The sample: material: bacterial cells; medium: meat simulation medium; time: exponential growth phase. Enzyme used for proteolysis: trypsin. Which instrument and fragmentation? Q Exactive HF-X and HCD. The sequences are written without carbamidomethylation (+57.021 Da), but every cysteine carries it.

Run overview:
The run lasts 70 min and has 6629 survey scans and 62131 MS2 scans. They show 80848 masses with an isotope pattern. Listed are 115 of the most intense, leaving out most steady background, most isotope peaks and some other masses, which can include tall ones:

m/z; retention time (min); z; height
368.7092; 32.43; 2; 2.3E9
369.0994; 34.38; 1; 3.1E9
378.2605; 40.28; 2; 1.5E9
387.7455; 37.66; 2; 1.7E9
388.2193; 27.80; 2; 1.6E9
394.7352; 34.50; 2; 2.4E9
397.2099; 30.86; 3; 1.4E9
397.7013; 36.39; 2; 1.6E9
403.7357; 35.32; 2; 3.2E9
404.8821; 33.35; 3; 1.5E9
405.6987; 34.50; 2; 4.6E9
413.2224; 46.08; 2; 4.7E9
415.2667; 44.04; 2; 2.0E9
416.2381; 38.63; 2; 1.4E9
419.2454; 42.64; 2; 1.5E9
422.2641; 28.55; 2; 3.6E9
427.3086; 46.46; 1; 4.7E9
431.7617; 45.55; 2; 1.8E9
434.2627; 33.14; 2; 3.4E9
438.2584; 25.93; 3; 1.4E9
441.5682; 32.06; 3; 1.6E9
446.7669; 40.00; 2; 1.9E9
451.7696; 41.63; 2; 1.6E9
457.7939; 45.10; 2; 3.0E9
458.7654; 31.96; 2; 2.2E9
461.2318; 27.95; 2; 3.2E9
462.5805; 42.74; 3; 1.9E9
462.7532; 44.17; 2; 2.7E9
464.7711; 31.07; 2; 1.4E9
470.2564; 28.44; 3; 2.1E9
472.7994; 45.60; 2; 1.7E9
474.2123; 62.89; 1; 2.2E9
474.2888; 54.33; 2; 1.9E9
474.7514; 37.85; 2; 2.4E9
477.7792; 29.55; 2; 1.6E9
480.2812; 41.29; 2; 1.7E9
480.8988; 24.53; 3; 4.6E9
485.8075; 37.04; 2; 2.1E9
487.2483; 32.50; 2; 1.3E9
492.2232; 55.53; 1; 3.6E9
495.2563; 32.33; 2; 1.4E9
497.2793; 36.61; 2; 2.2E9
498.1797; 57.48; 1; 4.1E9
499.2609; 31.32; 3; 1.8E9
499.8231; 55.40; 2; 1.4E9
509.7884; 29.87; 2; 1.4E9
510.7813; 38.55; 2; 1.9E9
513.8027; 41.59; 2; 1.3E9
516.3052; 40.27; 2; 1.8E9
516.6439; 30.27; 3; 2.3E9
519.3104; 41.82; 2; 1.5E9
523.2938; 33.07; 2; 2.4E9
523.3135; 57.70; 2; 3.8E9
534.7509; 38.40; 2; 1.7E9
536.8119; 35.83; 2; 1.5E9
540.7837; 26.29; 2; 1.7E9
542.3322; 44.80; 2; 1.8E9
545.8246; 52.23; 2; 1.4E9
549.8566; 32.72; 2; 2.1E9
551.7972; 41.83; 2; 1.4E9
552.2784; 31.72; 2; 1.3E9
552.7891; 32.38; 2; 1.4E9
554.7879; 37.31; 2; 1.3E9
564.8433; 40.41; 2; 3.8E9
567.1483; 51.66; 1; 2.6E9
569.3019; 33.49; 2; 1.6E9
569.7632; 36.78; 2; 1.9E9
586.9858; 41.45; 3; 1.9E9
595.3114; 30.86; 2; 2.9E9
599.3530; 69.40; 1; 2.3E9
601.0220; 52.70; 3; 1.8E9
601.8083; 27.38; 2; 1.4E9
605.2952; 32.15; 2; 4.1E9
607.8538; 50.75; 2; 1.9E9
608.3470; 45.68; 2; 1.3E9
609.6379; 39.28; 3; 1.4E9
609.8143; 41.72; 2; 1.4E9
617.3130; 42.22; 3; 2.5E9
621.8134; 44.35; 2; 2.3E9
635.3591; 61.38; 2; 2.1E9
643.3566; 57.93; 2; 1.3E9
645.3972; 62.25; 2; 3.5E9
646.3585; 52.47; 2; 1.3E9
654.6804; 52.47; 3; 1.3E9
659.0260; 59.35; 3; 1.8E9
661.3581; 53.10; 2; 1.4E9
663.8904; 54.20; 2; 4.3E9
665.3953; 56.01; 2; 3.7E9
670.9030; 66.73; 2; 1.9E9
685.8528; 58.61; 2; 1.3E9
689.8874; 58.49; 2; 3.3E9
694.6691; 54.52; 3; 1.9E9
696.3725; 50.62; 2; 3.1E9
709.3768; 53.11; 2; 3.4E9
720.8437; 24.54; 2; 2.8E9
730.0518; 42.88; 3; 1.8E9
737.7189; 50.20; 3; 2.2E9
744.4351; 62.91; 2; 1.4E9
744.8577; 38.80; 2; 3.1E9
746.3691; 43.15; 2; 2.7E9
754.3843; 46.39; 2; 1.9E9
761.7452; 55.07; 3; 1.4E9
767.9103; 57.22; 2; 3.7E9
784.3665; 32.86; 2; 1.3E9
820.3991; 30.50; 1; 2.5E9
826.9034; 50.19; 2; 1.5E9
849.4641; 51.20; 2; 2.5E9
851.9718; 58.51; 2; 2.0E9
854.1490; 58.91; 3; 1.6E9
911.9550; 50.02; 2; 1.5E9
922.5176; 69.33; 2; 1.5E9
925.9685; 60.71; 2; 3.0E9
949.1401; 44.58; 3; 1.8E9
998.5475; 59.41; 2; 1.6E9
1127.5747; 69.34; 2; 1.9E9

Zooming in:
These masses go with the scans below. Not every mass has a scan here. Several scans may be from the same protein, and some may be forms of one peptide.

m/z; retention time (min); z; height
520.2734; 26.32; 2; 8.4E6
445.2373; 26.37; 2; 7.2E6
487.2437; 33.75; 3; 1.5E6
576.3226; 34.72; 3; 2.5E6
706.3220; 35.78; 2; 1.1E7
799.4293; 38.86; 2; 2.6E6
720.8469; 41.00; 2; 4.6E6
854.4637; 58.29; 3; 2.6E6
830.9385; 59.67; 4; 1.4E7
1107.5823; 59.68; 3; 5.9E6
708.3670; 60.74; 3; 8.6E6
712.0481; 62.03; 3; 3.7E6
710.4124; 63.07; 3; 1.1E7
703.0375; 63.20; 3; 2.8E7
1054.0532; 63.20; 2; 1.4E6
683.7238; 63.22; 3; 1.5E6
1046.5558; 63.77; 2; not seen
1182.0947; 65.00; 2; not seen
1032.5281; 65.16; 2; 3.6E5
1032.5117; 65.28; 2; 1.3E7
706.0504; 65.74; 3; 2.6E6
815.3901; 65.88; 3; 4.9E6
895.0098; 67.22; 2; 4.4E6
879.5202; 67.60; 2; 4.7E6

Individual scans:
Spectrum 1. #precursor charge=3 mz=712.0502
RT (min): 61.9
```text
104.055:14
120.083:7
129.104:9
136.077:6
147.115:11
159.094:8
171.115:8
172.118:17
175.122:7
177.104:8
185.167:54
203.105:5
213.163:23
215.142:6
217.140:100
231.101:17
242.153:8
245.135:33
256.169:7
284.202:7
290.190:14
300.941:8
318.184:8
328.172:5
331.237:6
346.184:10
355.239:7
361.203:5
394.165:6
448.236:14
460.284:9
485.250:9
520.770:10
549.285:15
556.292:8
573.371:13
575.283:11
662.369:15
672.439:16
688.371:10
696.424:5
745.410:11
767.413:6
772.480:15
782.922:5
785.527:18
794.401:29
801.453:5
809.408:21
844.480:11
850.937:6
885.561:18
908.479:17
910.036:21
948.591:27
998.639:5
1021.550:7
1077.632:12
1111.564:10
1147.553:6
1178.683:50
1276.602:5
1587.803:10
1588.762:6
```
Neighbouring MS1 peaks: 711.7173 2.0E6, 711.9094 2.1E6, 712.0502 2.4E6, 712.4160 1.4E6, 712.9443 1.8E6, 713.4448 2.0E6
Peptide candidates:
1) GGAPLKENMAAALVM[+15.9949]LTSWR isolated at M+2 99%
Ions assigned:
104.06 imm. M
159.09 imm. W
175.12 y1
318.18 b7-H2O^2
361.20 y2
448.24 y3
485.25 b10^2
520.77 b11^2
549.29 y4
556.29 b12^2
662.37 y5
745.41 y6-CH4SO
767.41 b8
809.41 y6
844.48 y7-CH4SO
908.48 y7
1111.56 b12

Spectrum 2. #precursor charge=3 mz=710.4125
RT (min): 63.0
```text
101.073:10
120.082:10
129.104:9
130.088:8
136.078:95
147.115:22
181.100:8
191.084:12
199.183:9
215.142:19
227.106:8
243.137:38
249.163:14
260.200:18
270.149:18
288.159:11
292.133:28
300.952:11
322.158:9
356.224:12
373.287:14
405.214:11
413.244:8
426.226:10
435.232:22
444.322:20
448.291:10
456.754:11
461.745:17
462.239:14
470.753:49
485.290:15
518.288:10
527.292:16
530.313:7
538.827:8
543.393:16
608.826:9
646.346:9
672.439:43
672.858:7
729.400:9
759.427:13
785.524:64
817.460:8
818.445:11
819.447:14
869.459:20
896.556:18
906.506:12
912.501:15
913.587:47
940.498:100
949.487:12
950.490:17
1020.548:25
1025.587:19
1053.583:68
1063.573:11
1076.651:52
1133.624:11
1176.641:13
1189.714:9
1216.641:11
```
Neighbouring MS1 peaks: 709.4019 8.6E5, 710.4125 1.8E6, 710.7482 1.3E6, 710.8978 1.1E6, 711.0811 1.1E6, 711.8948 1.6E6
Peptide candidates:
1) NTRLPETGALYQLEVALLK 99%
Ions assigned:
101.07 imm. Q
129.10 y1-H2O
130.09 y1-NH3
136.08 imm. Y
147.12 y1
215.14 internal LE-CO
227.11 internal PE
243.14 internal LE
260.20 y2
292.13 internal YQ
373.29 y3
413.24 internal LEVA
426.23 b8-H2O^2
435.23 b8^2
444.32 y4
448.29 y8-H2O^2
461.75 b9-H2O^2
462.24 b9-NH3^2
470.75 b9^2
485.29 b4
518.29 b10-H2O^2
527.29 b10^2
530.31 y9-NH3^2
538.83 y9^2
543.39 y5
608.83 b11^2
672.44 y6
672.86 b12^2
729.40 b13^2
785.52 y7
869.46 b8
896.56 y8-NH3
912.50 a9
913.59 y8
940.50 b9
1025.59 a10
1053.58 b10
1076.65 y9
1216.64 b11
Further peaks fit a co-eluting peptide: SSLLNFLLQEEK (2+, m/z 710.90): b3 288.16, y5 646.35, y7 906.51, y8 1020.55

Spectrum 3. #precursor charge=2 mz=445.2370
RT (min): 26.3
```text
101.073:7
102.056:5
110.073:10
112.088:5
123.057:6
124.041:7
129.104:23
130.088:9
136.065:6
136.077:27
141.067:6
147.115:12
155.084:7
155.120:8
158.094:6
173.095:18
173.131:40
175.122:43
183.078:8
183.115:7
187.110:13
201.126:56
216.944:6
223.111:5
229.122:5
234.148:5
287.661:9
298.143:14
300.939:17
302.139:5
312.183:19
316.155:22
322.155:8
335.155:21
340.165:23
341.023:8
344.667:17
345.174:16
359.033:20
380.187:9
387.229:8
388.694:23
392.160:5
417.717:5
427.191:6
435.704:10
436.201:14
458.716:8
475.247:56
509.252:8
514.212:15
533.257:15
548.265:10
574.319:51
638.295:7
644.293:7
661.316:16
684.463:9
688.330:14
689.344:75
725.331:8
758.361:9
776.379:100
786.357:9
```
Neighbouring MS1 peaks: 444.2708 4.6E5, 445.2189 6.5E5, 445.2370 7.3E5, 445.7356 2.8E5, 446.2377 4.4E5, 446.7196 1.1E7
Peptide candidates:
1) LSDVYHR 99%
Ions assigned:
110.07 imm. H
112.09 imm. R-NH3
136.08 imm. Y
158.09 y1-NH3
173.13 a2
175.12 y1
183.12 b2-H2O
201.13 b2
287.66 y4^2
298.14 b3-H2O
302.14 internal SDV
312.18 y2
316.16 b3
345.17 y5^2
388.69 y6^2
475.25 y3
574.32 y4
689.34 y5
758.36 y6-H2O
776.38 y6

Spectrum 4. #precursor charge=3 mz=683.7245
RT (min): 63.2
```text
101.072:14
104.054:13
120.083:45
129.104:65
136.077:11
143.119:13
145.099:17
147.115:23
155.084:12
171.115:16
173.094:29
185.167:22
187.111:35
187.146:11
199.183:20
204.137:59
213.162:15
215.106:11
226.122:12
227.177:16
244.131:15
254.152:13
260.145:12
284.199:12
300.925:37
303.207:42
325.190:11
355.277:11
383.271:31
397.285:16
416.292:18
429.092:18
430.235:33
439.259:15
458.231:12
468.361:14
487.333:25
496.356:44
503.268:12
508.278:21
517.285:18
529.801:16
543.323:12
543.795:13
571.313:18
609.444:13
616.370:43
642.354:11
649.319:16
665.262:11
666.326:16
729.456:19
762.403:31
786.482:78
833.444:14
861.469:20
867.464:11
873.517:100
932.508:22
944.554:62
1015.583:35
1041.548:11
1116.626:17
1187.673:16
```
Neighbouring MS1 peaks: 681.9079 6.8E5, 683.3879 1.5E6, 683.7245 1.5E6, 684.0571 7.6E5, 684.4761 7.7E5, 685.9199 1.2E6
Peptide candidates:
1) MKNFQLVATAASGIEALVGK isolated at M+1 99%
Ions assigned:
101.07 imm. Q
104.05 imm. M
120.08 imm. F
129.10 y1-H2O
143.12 internal VA-CO
145.10 internal AT-CO
147.12 y1
155.08 internal AT-H2O
171.12 internal VA
173.09 internal AT
185.17 internal LV-CO
187.11 y2-NH3
204.14 y2
213.16 internal LV
226.12 internal ATA-H2O
244.13 internal ATA
260.15 b2
284.20 internal LVA
303.21 y3
416.29 y4
487.33 y5
503.27 internal NFQL
508.28 b9-H2O^2
517.29 b9^2
543.80 b10-H2O^2
616.37 y6
649.32 b5
729.46 y7
762.40 b6
786.48 y8
861.47 b7
873.52 y9
932.51 b8
944.55 y10
1015.58 y11
1116.63 y12
1187.67 y13

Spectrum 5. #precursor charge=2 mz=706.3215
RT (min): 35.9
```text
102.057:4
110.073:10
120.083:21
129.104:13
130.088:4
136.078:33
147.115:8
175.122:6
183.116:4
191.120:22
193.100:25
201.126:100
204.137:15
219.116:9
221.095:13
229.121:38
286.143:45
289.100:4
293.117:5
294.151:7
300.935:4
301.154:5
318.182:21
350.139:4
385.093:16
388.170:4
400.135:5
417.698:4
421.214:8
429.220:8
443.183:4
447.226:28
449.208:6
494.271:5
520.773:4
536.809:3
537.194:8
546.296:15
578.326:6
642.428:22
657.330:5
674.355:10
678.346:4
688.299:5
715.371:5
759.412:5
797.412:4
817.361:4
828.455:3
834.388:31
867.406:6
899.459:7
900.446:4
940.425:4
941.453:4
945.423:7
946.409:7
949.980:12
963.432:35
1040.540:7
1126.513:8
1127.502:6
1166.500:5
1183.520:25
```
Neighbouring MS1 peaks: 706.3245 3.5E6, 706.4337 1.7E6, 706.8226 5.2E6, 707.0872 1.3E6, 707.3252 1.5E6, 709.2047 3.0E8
Peptide candidates:
1) DLGYECQVENGK 99%
Ions assigned:
102.06 imm. E
129.10 y1-H2O
130.09 y1-NH3
136.08 imm. Y
147.12 y1
193.10 internal GY-CO
201.13 a2
204.14 y2
221.10 internal GY
229.12 b2
286.14 b3
289.10 internal CQ
293.12 internal YE
301.15 y3-NH3
318.18 y3
350.14 internal GYE
388.17 internal CQV
417.70 y7^2
421.21 a4
429.22 y4-H2O
447.23 y4
449.21 b4
546.30 y5
657.33 y6-NH3
674.36 y6
817.36 y7-NH3
834.39 y7
945.42 y8-H2O
946.41 y8-NH3
963.43 y8
1166.50 y10-NH3
1183.52 y10

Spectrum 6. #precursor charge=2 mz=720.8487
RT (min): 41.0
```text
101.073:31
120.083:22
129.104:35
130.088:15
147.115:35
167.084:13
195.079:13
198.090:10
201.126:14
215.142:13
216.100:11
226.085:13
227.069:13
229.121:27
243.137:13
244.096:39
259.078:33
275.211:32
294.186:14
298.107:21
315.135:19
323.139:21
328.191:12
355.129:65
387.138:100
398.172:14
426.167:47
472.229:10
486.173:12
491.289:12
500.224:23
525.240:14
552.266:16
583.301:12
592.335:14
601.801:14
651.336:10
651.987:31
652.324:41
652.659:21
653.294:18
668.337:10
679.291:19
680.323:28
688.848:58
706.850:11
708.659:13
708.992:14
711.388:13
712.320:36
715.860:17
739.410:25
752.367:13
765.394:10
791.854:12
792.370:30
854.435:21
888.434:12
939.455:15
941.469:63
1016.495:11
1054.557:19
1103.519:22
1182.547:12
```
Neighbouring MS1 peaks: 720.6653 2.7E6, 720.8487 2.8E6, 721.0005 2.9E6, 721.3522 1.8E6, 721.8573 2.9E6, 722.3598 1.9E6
Peptide candidates:
1) [-17.0265]-QM[+15.9949]QLSDFTTDKK 99%
Ions assigned:
101.07 imm. Q
120.08 imm. F
129.10 y1-H2O
130.09 y1-NH3
147.12 y1
195.08 b2-CH4SO
259.08 b2
275.21 y2
323.14 b3-CH4SO
387.14 b3
472.23 a4
491.29 y4
500.22 b4
583.30 y10-NH3^2
592.34 y5
688.85 precursor-CH4SO^2
739.41 y6
854.44 y7
941.47 y8
1054.56 y9

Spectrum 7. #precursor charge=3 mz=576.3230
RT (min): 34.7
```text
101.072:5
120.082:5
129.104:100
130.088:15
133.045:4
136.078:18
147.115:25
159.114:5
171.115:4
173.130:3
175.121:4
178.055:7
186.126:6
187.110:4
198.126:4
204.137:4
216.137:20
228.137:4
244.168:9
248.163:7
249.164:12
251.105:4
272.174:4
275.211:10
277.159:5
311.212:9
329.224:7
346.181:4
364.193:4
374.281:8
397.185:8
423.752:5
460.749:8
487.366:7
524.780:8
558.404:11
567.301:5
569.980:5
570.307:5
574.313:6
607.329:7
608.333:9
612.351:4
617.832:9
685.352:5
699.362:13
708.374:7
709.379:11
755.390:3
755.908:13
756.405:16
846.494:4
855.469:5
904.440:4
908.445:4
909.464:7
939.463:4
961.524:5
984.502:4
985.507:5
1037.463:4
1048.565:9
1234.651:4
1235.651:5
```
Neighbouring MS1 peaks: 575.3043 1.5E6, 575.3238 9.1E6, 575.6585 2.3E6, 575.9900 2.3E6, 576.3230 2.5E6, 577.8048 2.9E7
Peptide candidates:
1) SKLYSVSDCQAIVKK isolated at M+1 99%
Ions assigned:
101.07 imm. Q
129.10 y1-H2O
130.09 y1-NH3
133.05 imm. C(cam)
136.08 imm. Y
147.12 y1
198.13 b2-H2O
216.14 b2
275.21 y2
311.21 b3-H2O
329.22 b3
346.18 internal LYS-H2O
364.19 internal LYS
374.28 y3
423.75 y7^2
487.37 y4
524.78 y9^2
558.40 y5
569.98 precursor-H2O^3
570.31 precursor-NH3^3
574.31 y10^2
617.83 y11^2
699.36 y12^2
755.91 y13^2
756.41 y13^2 M+1
846.49 y7
961.52 y8
1048.57 y9
1234.65 y11
1235.65 y11 M+1

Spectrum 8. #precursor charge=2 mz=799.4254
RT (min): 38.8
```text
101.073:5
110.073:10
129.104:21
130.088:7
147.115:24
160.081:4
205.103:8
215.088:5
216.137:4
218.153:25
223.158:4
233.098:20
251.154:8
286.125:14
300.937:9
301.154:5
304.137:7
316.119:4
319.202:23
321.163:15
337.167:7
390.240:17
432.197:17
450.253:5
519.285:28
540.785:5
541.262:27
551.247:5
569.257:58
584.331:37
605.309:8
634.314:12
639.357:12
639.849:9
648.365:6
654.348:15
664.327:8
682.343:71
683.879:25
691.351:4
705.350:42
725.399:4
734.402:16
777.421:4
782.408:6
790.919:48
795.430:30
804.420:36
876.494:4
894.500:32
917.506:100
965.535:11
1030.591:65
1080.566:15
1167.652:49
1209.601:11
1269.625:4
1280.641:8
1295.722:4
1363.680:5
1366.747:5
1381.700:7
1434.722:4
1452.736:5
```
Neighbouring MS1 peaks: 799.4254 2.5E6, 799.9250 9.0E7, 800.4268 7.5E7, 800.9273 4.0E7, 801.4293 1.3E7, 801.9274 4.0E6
Peptide candidates:
1) SKLYSVSDCQAIVK 40%
2) other 60%
Ions assigned:
129.10 y1-H2O
130.09 y1-NH3
147.12 y1
216.14 b2
790.92 precursor-NH3^2
1269.63 y11
1434.72 b13-NH3

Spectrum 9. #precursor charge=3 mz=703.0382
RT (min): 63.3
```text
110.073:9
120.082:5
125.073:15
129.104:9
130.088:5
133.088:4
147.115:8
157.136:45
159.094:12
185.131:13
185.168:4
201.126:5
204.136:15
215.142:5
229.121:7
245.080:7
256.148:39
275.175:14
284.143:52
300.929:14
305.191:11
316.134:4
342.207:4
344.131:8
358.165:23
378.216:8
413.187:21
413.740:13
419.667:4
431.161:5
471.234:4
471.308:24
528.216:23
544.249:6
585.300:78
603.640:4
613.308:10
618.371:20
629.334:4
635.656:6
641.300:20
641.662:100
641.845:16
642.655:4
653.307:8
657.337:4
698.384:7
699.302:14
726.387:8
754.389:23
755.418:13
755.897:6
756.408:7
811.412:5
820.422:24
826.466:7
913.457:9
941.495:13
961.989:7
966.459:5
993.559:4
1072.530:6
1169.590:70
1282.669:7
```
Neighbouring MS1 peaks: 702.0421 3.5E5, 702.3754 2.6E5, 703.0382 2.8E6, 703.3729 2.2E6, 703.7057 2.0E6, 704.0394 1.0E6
Peptide candidates:
1) ALPWEDLLPMDAHFPVAGK 99%
Ions assigned:
110.07 imm. H
120.08 imm. F
129.10 y1-H2O
130.09 y1-NH3
147.12 y1
157.14 a2
159.09 imm. W
185.13 b2
201.13 internal DL-CO
204.14 y2
229.12 internal DL
245.08 internal ED
256.15 internal PW-CO
275.18 y3
284.14 internal PW
316.13 internal WE
342.21 internal DLL
344.13 internal PMD
358.17 internal EDL
378.22 y7^2
413.19 internal PWE
413.74 y8^2
431.16 internal WED
528.22 internal PWED
544.25 internal WEDL
585.30 y11^2
618.37 y6
641.30 internal PWEDL
641.66 y17^3
641.85 y12^2
698.38 y13^2
699.30 internal PMDAHF
754.39 internal PWEDLL
755.42 y7
755.90 y14^2
811.41 y15-H2O^2
820.42 y15^2
826.47 y8
913.46 y16^2
941.50 y9
961.99 y17^2
1072.53 y10
1169.59 y11
1282.67 y12

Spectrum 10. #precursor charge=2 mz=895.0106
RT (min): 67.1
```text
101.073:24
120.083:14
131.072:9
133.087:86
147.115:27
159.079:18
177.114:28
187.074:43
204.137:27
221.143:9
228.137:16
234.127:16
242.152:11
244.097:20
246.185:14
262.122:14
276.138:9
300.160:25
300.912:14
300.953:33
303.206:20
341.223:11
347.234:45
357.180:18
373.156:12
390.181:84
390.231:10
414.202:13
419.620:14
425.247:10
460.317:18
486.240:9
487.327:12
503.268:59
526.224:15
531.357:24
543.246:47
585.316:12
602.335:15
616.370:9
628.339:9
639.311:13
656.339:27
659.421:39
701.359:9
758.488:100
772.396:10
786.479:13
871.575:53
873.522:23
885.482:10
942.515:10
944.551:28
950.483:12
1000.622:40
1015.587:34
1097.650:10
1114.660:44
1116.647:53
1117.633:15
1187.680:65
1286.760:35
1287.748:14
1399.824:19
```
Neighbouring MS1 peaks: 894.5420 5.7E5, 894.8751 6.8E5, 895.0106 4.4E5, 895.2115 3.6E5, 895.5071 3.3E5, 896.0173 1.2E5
Peptide candidates:
1) NFQLVATAASGIEALVGK 99%
Ions assigned:
101.07 imm. Q
120.08 imm. F
147.12 y1
204.14 y2
234.13 a2
262.12 b2
300.16 internal GIE
303.21 y3
341.22 internal QLV
373.16 b3-NH3
390.18 b3
486.24 b4-NH3
487.33 y5
503.27 b4
585.32 b5-NH3
602.34 b5
616.37 y6
656.34 b6-NH3
786.48 y8
873.52 y9
944.55 y10
1015.59 y11
1116.65 y12
1187.68 y13
1286.76 y14
1399.82 y15

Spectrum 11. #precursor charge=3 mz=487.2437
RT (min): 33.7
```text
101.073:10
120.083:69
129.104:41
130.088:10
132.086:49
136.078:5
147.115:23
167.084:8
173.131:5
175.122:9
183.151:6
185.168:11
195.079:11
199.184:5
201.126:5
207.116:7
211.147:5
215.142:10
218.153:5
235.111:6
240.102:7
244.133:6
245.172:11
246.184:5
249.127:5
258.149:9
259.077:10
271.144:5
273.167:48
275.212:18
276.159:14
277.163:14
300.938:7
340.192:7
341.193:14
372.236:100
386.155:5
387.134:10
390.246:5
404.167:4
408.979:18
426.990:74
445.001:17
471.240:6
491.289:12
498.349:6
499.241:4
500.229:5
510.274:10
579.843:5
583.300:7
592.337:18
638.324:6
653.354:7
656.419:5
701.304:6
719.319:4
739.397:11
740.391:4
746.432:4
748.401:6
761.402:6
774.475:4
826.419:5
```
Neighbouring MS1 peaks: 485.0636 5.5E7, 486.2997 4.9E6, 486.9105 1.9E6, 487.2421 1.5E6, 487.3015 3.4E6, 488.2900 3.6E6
Peptide candidates:
1) QM[+15.9949]QLSDFTTDKK isolated at M+2 99%
Ions assigned:
101.07 a1
120.08 imm. F
129.10 y1-H2O
130.09 y1-NH3
147.12 y1
259.08 b2-NH3
275.21 y2
386.16 b3-H2O
387.13 b3-NH3
404.17 b3
471.24 y8^2
491.29 y4
499.24 b4-H2O
500.23 b4-NH3
583.30 y10-NH3^2
592.34 y5
701.30 b6-H2O
719.32 b6

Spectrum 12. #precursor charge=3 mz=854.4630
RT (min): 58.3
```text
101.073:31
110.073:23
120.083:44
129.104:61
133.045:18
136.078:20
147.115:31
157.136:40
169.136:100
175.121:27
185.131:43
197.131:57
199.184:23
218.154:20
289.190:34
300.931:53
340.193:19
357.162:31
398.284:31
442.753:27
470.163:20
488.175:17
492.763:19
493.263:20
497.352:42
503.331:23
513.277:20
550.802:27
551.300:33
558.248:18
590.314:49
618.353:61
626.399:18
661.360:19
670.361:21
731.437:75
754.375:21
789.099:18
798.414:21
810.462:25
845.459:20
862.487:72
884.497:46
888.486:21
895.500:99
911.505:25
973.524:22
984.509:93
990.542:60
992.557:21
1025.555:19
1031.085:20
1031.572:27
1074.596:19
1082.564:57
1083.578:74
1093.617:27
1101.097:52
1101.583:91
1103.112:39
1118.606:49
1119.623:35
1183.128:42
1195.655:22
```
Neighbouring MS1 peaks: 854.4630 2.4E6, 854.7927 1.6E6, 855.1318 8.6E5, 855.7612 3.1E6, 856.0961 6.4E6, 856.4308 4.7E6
Peptide candidates:
1) PVCGSGTIPIEAALIGHNIAPGFNR 90%
Ions assigned:
110.07 imm. H
120.08 imm. F
133.05 imm. C(cam)
169.14 a2
175.12 y1
197.13 b2
340.19 internal PIE
357.16 b3
493.26 y4
513.28 y9^2
558.25 b6
590.31 y5
661.36 y6
754.38 b8-H2O
888.49 y8
895.50 y17^2
1025.56 y9
1031.09 y20^2
1074.60 y21^2
1082.56 y10
1103.11 y22^2
1183.13 y23^2
1195.66 y11

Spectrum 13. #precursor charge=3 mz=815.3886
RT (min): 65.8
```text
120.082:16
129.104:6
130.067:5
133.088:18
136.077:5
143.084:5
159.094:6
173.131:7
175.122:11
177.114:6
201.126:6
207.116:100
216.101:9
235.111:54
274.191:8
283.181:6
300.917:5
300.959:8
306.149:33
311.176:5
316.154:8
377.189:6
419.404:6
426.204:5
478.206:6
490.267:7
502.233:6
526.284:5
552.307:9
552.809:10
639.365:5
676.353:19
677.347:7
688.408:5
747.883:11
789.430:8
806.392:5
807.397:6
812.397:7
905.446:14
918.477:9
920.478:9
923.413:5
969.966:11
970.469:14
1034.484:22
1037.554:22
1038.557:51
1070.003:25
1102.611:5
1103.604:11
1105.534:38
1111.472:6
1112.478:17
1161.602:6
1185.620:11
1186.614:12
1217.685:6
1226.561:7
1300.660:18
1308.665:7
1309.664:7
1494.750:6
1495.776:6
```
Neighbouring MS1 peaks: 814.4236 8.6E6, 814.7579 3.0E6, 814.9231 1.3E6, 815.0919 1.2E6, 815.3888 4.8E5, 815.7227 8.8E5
Peptide candidates:
1) SFAAEEWEWFDKEIWSEVR 99%
Ions assigned:
120.08 imm. F
143.08 internal AA
159.09 imm. W
175.12 y1
207.12 a2
235.11 b2
274.19 y2
306.15 b3
316.15 internal SEV
377.19 b4
490.27 y4
502.23 internal WSEV
676.35 y5
747.88 y11^2
789.43 y6
812.40 y12^2
905.45 y13^2
918.48 y7
969.97 y14^2
970.47 y14^2 M+1
1034.48 y15^2
1070.00 y16^2
1105.53 y17^2
1161.60 y9
1308.67 y10
1309.66 y10 M+1
1494.75 y11

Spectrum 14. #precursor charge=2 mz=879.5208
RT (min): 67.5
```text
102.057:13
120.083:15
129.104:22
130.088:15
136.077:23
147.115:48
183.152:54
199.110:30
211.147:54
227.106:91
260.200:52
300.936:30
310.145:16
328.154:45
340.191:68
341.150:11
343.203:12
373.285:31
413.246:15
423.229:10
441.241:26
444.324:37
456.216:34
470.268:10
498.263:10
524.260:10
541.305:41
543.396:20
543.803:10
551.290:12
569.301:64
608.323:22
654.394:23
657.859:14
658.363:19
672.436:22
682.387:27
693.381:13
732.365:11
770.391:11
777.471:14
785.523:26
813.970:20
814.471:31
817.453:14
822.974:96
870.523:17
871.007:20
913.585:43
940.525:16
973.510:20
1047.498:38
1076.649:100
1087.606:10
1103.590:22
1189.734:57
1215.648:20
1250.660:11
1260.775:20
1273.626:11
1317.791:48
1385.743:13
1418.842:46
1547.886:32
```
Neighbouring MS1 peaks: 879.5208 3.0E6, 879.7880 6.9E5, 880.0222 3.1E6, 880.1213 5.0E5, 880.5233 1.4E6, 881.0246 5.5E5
Compared with scan 2, the neutral mass is about 371.19 Da lighter. Recurring here: that scan's y2, y3, y4, y5, y6, y7, y8 and y9. Moved by the same mass: scan 2's b8 to 498.26 (b5 here), b9 to 569.30 (b6 here), b10 to 682.39 (b7 here).
Peptide candidates:
1) LPETGALYQLEVALLK 99%
Ions assigned:
102.06 imm. E
129.10 y1-H2O
130.09 y1-NH3
136.08 imm. Y
147.12 y1
183.15 a2
199.11 internal PE-CO
211.15 b2
227.11 internal PE
260.20 y2
310.15 internal PET-H2O
328.15 internal PET
340.19 b3
343.20 internal TGAL
373.29 y3
413.25 a4
423.23 b4-H2O
441.24 b4
444.32 y4
456.22 internal PETGA
470.27 a5
498.26 b5
541.31 a6
543.40 y5
551.29 b6-H2O
569.30 b6
654.39 a7
672.44 y6
682.39 b7
785.52 y7
813.97 y15-H2O^2
814.47 y15-H2O^2 M+1
822.97 y15^2
871.01 precursor-NH3^2
913.59 y8
973.51 b9
1076.65 y9
1189.73 y10
1215.65 b11
1260.78 y11
1317.79 y12
1385.74 b13
1418.84 y13
1547.89 y14

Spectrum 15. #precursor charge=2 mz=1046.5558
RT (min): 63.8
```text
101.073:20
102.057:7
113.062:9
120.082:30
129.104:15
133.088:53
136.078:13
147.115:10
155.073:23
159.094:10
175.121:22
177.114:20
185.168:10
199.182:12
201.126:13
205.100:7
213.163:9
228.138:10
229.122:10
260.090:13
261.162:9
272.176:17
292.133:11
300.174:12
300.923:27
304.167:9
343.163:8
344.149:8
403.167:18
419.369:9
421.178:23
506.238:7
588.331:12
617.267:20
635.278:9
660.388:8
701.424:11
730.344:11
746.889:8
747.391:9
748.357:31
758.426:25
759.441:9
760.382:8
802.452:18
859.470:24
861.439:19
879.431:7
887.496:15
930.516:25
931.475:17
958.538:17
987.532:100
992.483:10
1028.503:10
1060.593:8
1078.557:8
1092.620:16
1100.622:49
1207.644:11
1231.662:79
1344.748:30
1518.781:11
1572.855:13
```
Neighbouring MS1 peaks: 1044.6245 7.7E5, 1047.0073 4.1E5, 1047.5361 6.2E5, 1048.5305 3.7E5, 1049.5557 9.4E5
Peptide candidates:
1) EYQVDLIMLGATGLNAVER 99%
Ions assigned:
101.07 imm. Q
102.06 a1
136.08 imm. Y
175.12 y1
201.13 internal DL-CO
228.14 internal QV
229.12 internal DL
292.13 internal YQ
304.17 y2
343.16 internal QVD
403.17 b3-H2O
421.18 b3
617.27 b5-H2O
635.28 b5
730.34 b6-H2O
748.36 b6
758.43 y7
859.47 y8
861.44 b7
930.52 y9
987.53 y10
992.48 b8
1100.62 y11
1231.66 y12
1344.75 y13
1572.86 y15

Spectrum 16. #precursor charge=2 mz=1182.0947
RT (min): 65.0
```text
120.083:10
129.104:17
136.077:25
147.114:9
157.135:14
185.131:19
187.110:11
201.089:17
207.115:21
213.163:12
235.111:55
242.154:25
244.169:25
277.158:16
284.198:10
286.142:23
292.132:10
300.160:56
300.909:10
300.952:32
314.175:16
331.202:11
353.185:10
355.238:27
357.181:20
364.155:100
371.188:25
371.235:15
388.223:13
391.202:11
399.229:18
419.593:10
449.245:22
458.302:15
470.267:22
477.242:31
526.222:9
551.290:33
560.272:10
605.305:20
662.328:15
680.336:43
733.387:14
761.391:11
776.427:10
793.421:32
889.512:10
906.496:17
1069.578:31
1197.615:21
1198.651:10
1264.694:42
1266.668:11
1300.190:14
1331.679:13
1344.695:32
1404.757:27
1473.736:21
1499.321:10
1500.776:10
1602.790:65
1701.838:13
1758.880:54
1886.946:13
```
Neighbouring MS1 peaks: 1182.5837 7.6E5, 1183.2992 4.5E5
Peptide candidates:
1) YAELQGVEEFQYLIEYGSPK 99%
Ions assigned:
120.08 imm. F
129.10 y1-H2O
136.08 imm. Y
147.11 y1
201.09 internal AE
207.12 a2
235.11 b2
242.15 internal LQ
244.17 y2
277.16 internal YL
286.14 internal GVE
292.13 internal QY
314.18 y3-NH3
331.20 y3
364.16 b3
388.22 y4
449.25 a4
477.24 b4
551.29 y5
605.31 b5
662.33 b6
680.34 y6
761.39 b7
793.42 y7
906.50 y8
1069.58 y9
1197.62 y10
1344.70 y11
1473.74 y12
1602.79 y13
1701.84 y14
1758.88 y15
1886.95 y16

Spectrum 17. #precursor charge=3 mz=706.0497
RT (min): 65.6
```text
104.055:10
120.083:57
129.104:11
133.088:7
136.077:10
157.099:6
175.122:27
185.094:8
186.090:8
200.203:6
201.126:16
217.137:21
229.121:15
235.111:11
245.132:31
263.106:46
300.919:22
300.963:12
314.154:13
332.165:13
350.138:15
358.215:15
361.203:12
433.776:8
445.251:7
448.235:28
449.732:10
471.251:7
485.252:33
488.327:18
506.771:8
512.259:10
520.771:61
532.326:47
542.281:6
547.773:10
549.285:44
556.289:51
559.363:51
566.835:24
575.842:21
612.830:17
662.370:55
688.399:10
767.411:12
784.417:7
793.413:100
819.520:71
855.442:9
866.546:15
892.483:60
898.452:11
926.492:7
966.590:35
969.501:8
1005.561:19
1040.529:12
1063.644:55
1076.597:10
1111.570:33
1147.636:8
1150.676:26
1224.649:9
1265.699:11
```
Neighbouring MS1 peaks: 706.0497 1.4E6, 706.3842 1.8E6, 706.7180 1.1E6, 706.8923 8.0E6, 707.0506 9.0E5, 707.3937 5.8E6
Peptide candidates:
1) GGAPLKENMAAALVMLTSWR 99%
Ions assigned:
104.06 imm. M
175.12 y1
186.09 b3
361.20 y2
445.25 internal VMLT
448.24 y3
449.73 b9^2
485.25 b10^2
512.26 b11-NH3^2
520.77 b11^2
547.77 b12-NH3^2
549.29 y4
556.29 b12^2
612.83 b13^2
662.37 y5
767.41 b8
784.42 b16^2
793.41 y6
892.48 y7
898.45 b9
969.50 b10
1005.56 y8
1040.53 b11
1076.60 y9
1111.57 b12
1147.64 y10
1224.65 b13

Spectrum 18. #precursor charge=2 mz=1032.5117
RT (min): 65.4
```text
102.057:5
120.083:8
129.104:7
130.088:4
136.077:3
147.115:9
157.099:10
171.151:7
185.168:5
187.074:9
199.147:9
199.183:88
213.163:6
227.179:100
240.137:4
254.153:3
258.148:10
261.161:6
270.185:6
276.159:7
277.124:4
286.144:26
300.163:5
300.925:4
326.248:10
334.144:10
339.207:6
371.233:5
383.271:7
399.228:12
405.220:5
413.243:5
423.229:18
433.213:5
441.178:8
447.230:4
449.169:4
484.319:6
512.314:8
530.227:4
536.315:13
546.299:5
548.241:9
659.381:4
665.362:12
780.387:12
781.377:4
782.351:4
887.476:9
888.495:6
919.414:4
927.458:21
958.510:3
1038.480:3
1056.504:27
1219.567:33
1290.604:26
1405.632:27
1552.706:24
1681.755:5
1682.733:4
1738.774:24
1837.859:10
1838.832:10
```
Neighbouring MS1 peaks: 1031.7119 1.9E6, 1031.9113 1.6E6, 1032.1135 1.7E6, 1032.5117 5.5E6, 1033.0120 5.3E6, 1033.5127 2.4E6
Peptide candidates:
1) IIVGEFDAYEFDELFEK 99%
Ions assigned:
102.06 imm. E
120.08 imm. F
129.10 y1-H2O
130.09 y1-NH3
136.08 imm. Y
147.12 y1
157.10 internal VG
185.17 internal IV-CO
187.07 internal GE
199.18 a2
213.16 internal IV
227.18 b2
258.15 y2-H2O
261.16 internal LF
270.19 internal IVG
276.16 y2
277.12 internal EF
286.14 internal VGE
326.25 b3
334.14 internal GEF
383.27 b4
399.23 internal IVGE
405.22 y3-H2O
423.23 y3
433.21 internal VGEF
449.17 internal GEFD
484.32 a5
512.31 b5
536.32 y4
659.38 b6
665.36 y5
780.39 y6
927.46 y7
1056.50 y8
1219.57 y9
1290.60 y10
1405.63 y11
1552.71 y12
1681.76 y13
1738.77 y14

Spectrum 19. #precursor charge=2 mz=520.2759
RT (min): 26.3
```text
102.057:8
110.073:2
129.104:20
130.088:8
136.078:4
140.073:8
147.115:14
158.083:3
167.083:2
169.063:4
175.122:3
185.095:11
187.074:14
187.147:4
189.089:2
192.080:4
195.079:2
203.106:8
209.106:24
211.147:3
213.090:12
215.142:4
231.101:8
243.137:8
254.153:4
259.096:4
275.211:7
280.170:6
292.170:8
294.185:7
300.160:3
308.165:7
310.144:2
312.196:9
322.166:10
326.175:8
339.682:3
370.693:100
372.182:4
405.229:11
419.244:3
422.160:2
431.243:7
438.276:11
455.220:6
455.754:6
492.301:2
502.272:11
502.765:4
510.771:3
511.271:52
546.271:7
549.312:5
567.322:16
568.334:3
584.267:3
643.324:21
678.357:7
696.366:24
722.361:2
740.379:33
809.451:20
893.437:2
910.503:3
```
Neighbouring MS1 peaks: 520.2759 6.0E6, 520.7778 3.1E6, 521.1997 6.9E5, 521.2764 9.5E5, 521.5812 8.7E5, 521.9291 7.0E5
Peptide candidates:
1) ETLEEYKK 99%
Ions assigned:
102.06 a1
129.10 y1-H2O
130.09 y1-NH3
136.08 imm. Y
147.12 y1
203.11 a2
213.09 b2-H2O
231.10 b2
275.21 y2
326.18 b3-H2O
339.68 y5-H2O^2
372.18 internal LEE
405.23 y6^2
422.16 internal EEY
438.28 y3
455.22 b4-H2O
455.75 y7^2
511.27 precursor-H2O^2
549.31 y4-H2O
567.32 y4
584.27 b5-H2O
678.36 y5-H2O
696.37 y5
809.45 y6
893.44 b7
910.50 y7

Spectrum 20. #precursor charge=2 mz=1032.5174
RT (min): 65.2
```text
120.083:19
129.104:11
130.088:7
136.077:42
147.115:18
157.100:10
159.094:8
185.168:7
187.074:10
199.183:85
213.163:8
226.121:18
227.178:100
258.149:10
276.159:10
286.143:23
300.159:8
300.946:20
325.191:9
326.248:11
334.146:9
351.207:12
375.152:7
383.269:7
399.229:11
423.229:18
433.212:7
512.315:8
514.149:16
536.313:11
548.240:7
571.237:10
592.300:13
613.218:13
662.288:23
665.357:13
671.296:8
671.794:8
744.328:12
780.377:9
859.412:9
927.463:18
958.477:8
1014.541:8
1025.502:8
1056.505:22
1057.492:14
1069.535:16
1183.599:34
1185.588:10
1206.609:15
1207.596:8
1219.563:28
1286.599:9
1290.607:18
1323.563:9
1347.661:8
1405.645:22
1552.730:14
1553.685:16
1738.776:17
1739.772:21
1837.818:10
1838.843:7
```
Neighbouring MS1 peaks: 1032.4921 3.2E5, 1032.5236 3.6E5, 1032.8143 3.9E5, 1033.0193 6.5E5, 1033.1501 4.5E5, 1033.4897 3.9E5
Same precursor as scan 18 and at about the same time. Recurring here: scan 18's y5, y6, y7, y8, y9, y10, y11 and y14.
Peptide candidates:
1) IIVGEFDAYEFDELFEK 90%
Ions assigned:
120.08 imm. F
129.10 y1-H2O
130.09 y1-NH3
136.08 imm. Y
147.12 y1
157.10 internal VG
185.17 internal IV-CO
187.07 internal GE
199.18 a2
213.16 internal IV
227.18 b2
258.15 y2-H2O
276.16 y2
286.14 internal VGE
326.25 b3
334.15 internal GEF
383.27 b4
399.23 internal IVGE
423.23 y3
433.21 internal VGEF
512.32 b5
536.31 y4
665.36 y5
780.38 y6
927.46 y7
1056.51 y8
1219.56 y9
1290.61 y10
1405.65 y11
1738.78 y14
1739.77 y14 M+1
1837.82 y15

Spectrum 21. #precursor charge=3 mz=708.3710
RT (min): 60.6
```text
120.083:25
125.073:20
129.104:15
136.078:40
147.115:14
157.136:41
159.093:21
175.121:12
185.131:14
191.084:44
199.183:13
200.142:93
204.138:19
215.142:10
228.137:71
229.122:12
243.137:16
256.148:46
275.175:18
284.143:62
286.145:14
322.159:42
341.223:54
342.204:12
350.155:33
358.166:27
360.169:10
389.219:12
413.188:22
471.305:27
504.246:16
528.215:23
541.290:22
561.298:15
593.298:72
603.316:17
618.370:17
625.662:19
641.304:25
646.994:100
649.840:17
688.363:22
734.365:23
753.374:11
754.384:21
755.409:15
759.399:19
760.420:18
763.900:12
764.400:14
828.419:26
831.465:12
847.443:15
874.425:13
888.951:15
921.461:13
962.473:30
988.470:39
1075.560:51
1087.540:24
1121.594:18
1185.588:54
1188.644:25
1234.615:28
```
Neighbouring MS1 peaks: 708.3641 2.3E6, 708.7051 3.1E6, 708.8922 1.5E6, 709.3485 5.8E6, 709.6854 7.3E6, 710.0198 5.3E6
Compared with scan 9, this peptide measures about 16.00 Da heavier. Shared peaks include scan 9's b2, y1, y2, y3 and y6. Shifted by that mass, divided by the ion's charge: that scan's y11 to 1185.59, y11^2 to 593.30, y12^2 to 649.84, y14^2 to 763.90, y15^2 to 828.42.
Peptide candidates:
1) ALPWEDLLPM[+15.9949]DAHFPVAGK 99%
Ions assigned:
120.08 imm. F
129.10 y1-H2O
147.12 y1
157.14 a2
159.09 imm. W
185.13 b2
204.14 y2
228.14 internal VAG
275.18 y3
358.17 internal EDL
413.19 internal PWE
528.22 internal PWED
561.30 y11-CH4SO^2
593.30 y11^2
618.37 y6
641.30 internal PWEDL
646.99 y17^3
649.84 y12^2
753.37 b13^2
754.38 internal PWEDLL
763.90 y14^2
764.40 y14^2 M+1
828.42 y15^2
921.46 y16^2
1121.59 y11-CH4SO
1185.59 y11
Further peaks fit a co-eluting peptide: YWASLGDVFVNDAFGTAHR (3+, m/z 709.35): y1 175.12, b2 350.16, y5 541.29, y6 688.36, y7 759.40, y8 874.43, y9 988.47, y10 1087.54, y11 1234.62

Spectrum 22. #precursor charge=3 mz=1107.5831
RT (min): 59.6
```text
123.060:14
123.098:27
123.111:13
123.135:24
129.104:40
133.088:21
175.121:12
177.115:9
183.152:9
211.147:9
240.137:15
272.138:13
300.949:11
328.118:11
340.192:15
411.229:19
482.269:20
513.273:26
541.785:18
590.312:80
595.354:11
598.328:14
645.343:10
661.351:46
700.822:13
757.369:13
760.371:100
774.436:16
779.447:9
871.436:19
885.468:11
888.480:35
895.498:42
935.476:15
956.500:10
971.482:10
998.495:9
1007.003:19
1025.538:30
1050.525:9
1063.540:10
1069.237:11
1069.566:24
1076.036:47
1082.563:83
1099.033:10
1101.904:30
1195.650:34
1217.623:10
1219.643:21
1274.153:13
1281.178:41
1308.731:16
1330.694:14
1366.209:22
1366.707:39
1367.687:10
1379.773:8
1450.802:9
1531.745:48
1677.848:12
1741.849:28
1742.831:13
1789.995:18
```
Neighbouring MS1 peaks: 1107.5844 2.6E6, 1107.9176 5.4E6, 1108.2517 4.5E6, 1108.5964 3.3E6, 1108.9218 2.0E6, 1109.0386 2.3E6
Compared with scan 12, the neutral mass is about 759.36 Da heavier. Recurring here: scan 12's y5, y6, y8, y9, y9^2, y10, y11 and y17^2. Moved by the same mass: scan 12's b2 to 956.50 (b8 here).
Peptide candidates:
1) DRPLYDPVCGSGTIPIEAALIGHNIAPGFNR 99%
Ions assigned:
175.12 y1
183.15 internal PL-CO
211.15 internal PL
272.14 b2
340.19 internal PIE
411.23 internal PIEA
482.27 internal PIEAA
513.27 y9^2
541.79 y10^2
590.31 y5
595.35 internal PIEAAL
598.33 y11^2
645.34 b5
661.35 y6
700.82 b13-H2O^2
757.37 b14-H2O^2
760.37 b6
774.44 y7
871.44 b16^2
888.48 y8
895.50 y17^2
956.50 b8
971.48 b18^2
998.50 b19-NH3^2
1007.00 b19^2
1025.54 y9
1063.54 b20^2
1069.24 y30^3
1069.57 y30^3 M+1
1082.56 y10
1101.90 precursor-NH3^3
1195.65 y11
1274.15 b24^2
1281.18 y25^2
1308.73 y12
1330.69 b25^2
1366.21 b26^2
1366.71 b26^2 M+1
1379.77 y13
1450.80 y14
1531.75 b14
1790.00 y17

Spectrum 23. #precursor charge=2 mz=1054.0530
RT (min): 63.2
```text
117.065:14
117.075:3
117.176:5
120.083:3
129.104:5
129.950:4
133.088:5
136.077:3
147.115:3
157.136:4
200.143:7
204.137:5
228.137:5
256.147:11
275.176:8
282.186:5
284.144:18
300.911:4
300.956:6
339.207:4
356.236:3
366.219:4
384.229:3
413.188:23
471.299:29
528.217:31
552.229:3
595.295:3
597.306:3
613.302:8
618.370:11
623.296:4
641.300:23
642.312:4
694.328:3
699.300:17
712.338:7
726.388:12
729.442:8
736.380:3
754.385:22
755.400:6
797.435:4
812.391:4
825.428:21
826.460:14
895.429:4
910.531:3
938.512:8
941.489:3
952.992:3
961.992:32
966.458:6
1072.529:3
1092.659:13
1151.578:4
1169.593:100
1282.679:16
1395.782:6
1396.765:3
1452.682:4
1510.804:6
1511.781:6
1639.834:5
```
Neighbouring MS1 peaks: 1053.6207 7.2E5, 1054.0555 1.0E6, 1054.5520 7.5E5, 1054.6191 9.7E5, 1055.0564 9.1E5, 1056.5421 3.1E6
The same neutral mass as scan 9, at another charge and at about the same time. Shared peaks include that scan's y3, y6, y8, y9, y10, y11, y12 and y17^2.
Peptide candidates:
1) ALPWEDLLPMDAHFPVAGK 99%
Ions assigned:
120.08 imm. F
129.10 y1-H2O
147.12 y1
157.14 a2
204.14 y2
228.14 internal VAG
256.15 internal PW-CO
275.18 y3
282.19 b3
284.14 internal PW
356.24 y4-H2O
413.19 internal PWE
471.30 y5
528.22 internal PWED
552.23 internal PMDAH
597.31 b5
618.37 y6
641.30 internal PWEDL
694.33 b6-H2O
699.30 internal PMDAHF
712.34 b6
754.39 internal PWEDLL
797.44 a7
825.43 b7
826.46 y8
938.51 b8
941.49 y9
952.99 y17-H2O^2
961.99 y17^2
1072.53 y10
1151.58 y11-H2O
1169.59 y11
1282.68 y12
1510.80 y14
1639.83 y15

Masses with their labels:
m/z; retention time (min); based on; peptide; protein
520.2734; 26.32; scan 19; ETLEEYKK; Universal stress protein (A0AAW9JS30)
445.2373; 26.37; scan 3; LSDVYHR; Class I SAM-dependent RNA methyltransferase (A0AAW9JYW0)
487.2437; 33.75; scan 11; QM[+15.9949]QLSDFTTDKK isolated at M+2; Class I SAM-dependent RNA methyltransferase (A0AAW9JYW0)
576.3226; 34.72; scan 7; SKLYSVSDCQAIVKK isolated at M+1; Class I SAM-dependent RNA methyltransferase (A0AAW9JYW0)
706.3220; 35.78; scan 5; DLGYECQVENGK; Class I SAM-dependent RNA methyltransferase (A0AAW9JYW0)
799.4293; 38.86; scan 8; SKLYSVSDCQAIVK (only a guess); Class I SAM-dependent RNA methyltransferase (A0AAW9JYW0), if the peptide is right
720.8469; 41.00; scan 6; [-17.0265]-QM[+15.9949]QLSDFTTDKK; Class I SAM-dependent RNA methyltransferase (A0AAW9JYW0)
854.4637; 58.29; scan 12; PVCGSGTIPIEAALIGHNIAPGFNR; Class I SAM-dependent RNA methyltransferase (A0AAW9JYW0)
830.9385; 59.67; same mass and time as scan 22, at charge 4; DRPLYDPVCGSGTIPIEAALIGHNIAPGFNR; Class I SAM-dependent RNA methyltransferase (A0AAW9JYW0)
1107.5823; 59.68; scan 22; DRPLYDPVCGSGTIPIEAALIGHNIAPGFNR; Class I SAM-dependent RNA methyltransferase (A0AAW9JYW0)
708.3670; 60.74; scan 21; ALPWEDLLPM[+15.9949]DAHFPVAGK; Class I SAM-dependent RNA methyltransferase (A0AAW9JYW0)
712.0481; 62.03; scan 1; GGAPLKENMAAALVM[+15.9949]LTSWR isolated at M+2; Class I SAM-dependent RNA methyltransferase (A0AAW9JYW0)
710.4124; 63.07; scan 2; NTRLPETGALYQLEVALLK; Class I SAM-dependent RNA methyltransferase (A0AAW9JYW0)
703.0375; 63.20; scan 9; ALPWEDLLPMDAHFPVAGK; Class I SAM-dependent RNA methyltransferase (A0AAW9JYW0)
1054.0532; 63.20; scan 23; ALPWEDLLPMDAHFPVAGK; Class I SAM-dependent RNA methyltransferase (A0AAW9JYW0)
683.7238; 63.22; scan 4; MKNFQLVATAASGIEALVGK isolated at M+1; Class I SAM-dependent RNA methyltransferase (A0AAW9JYW0)
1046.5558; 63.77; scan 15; EYQVDLIMLGATGLNAVER; Universal stress protein (A0AAW9JS30)
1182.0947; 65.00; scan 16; YAELQGVEEFQYLIEYGSPK; Universal stress protein (A0AAW9JS30)
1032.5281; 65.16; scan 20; IIVGEFDAYEFDELFEK; Class I SAM-dependent RNA methyltransferase (A0AAW9JYW0)
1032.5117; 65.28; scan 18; IIVGEFDAYEFDELFEK; Class I SAM-dependent RNA methyltransferase (A0AAW9JYW0)
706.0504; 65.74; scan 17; GGAPLKENMAAALVMLTSWR; Class I SAM-dependent RNA methyltransferase (A0AAW9JYW0)
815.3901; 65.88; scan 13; SFAAEEWEWFDKEIWSEVR; Class I SAM-dependent RNA methyltransferase (A0AAW9JYW0)
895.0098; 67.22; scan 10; NFQLVATAASGIEALVGK; Class I SAM-dependent RNA methyltransferase (A0AAW9JYW0)
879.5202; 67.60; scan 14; LPETGALYQLEVALLK; Class I SAM-dependent RNA methyltransferase (A0AAW9JYW0)

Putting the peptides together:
- Scans 1, 2, 3, 4, 5, 6, 7, 9, 10, 11, 12, 13, 14, 17, 18, 20, 21, 22 and 23: 14 peptides of Class I SAM-dependent RNA methyltransferase (RAK27_17705, A0AAW9JYW0). These scans cover residues 1-20, 24-35, 60-76, 79-97, 101-115, 121-146, 170-189, 191-240 and 285-296 of its 384 residues. Scan 8 may belong here too.
- Scans 15, 16 and 19: 3 peptides of Universal stress protein (RAK27_07075, A0AAW9JS30). These scans cover residues 67-94 and 104-122 of its 154 residues.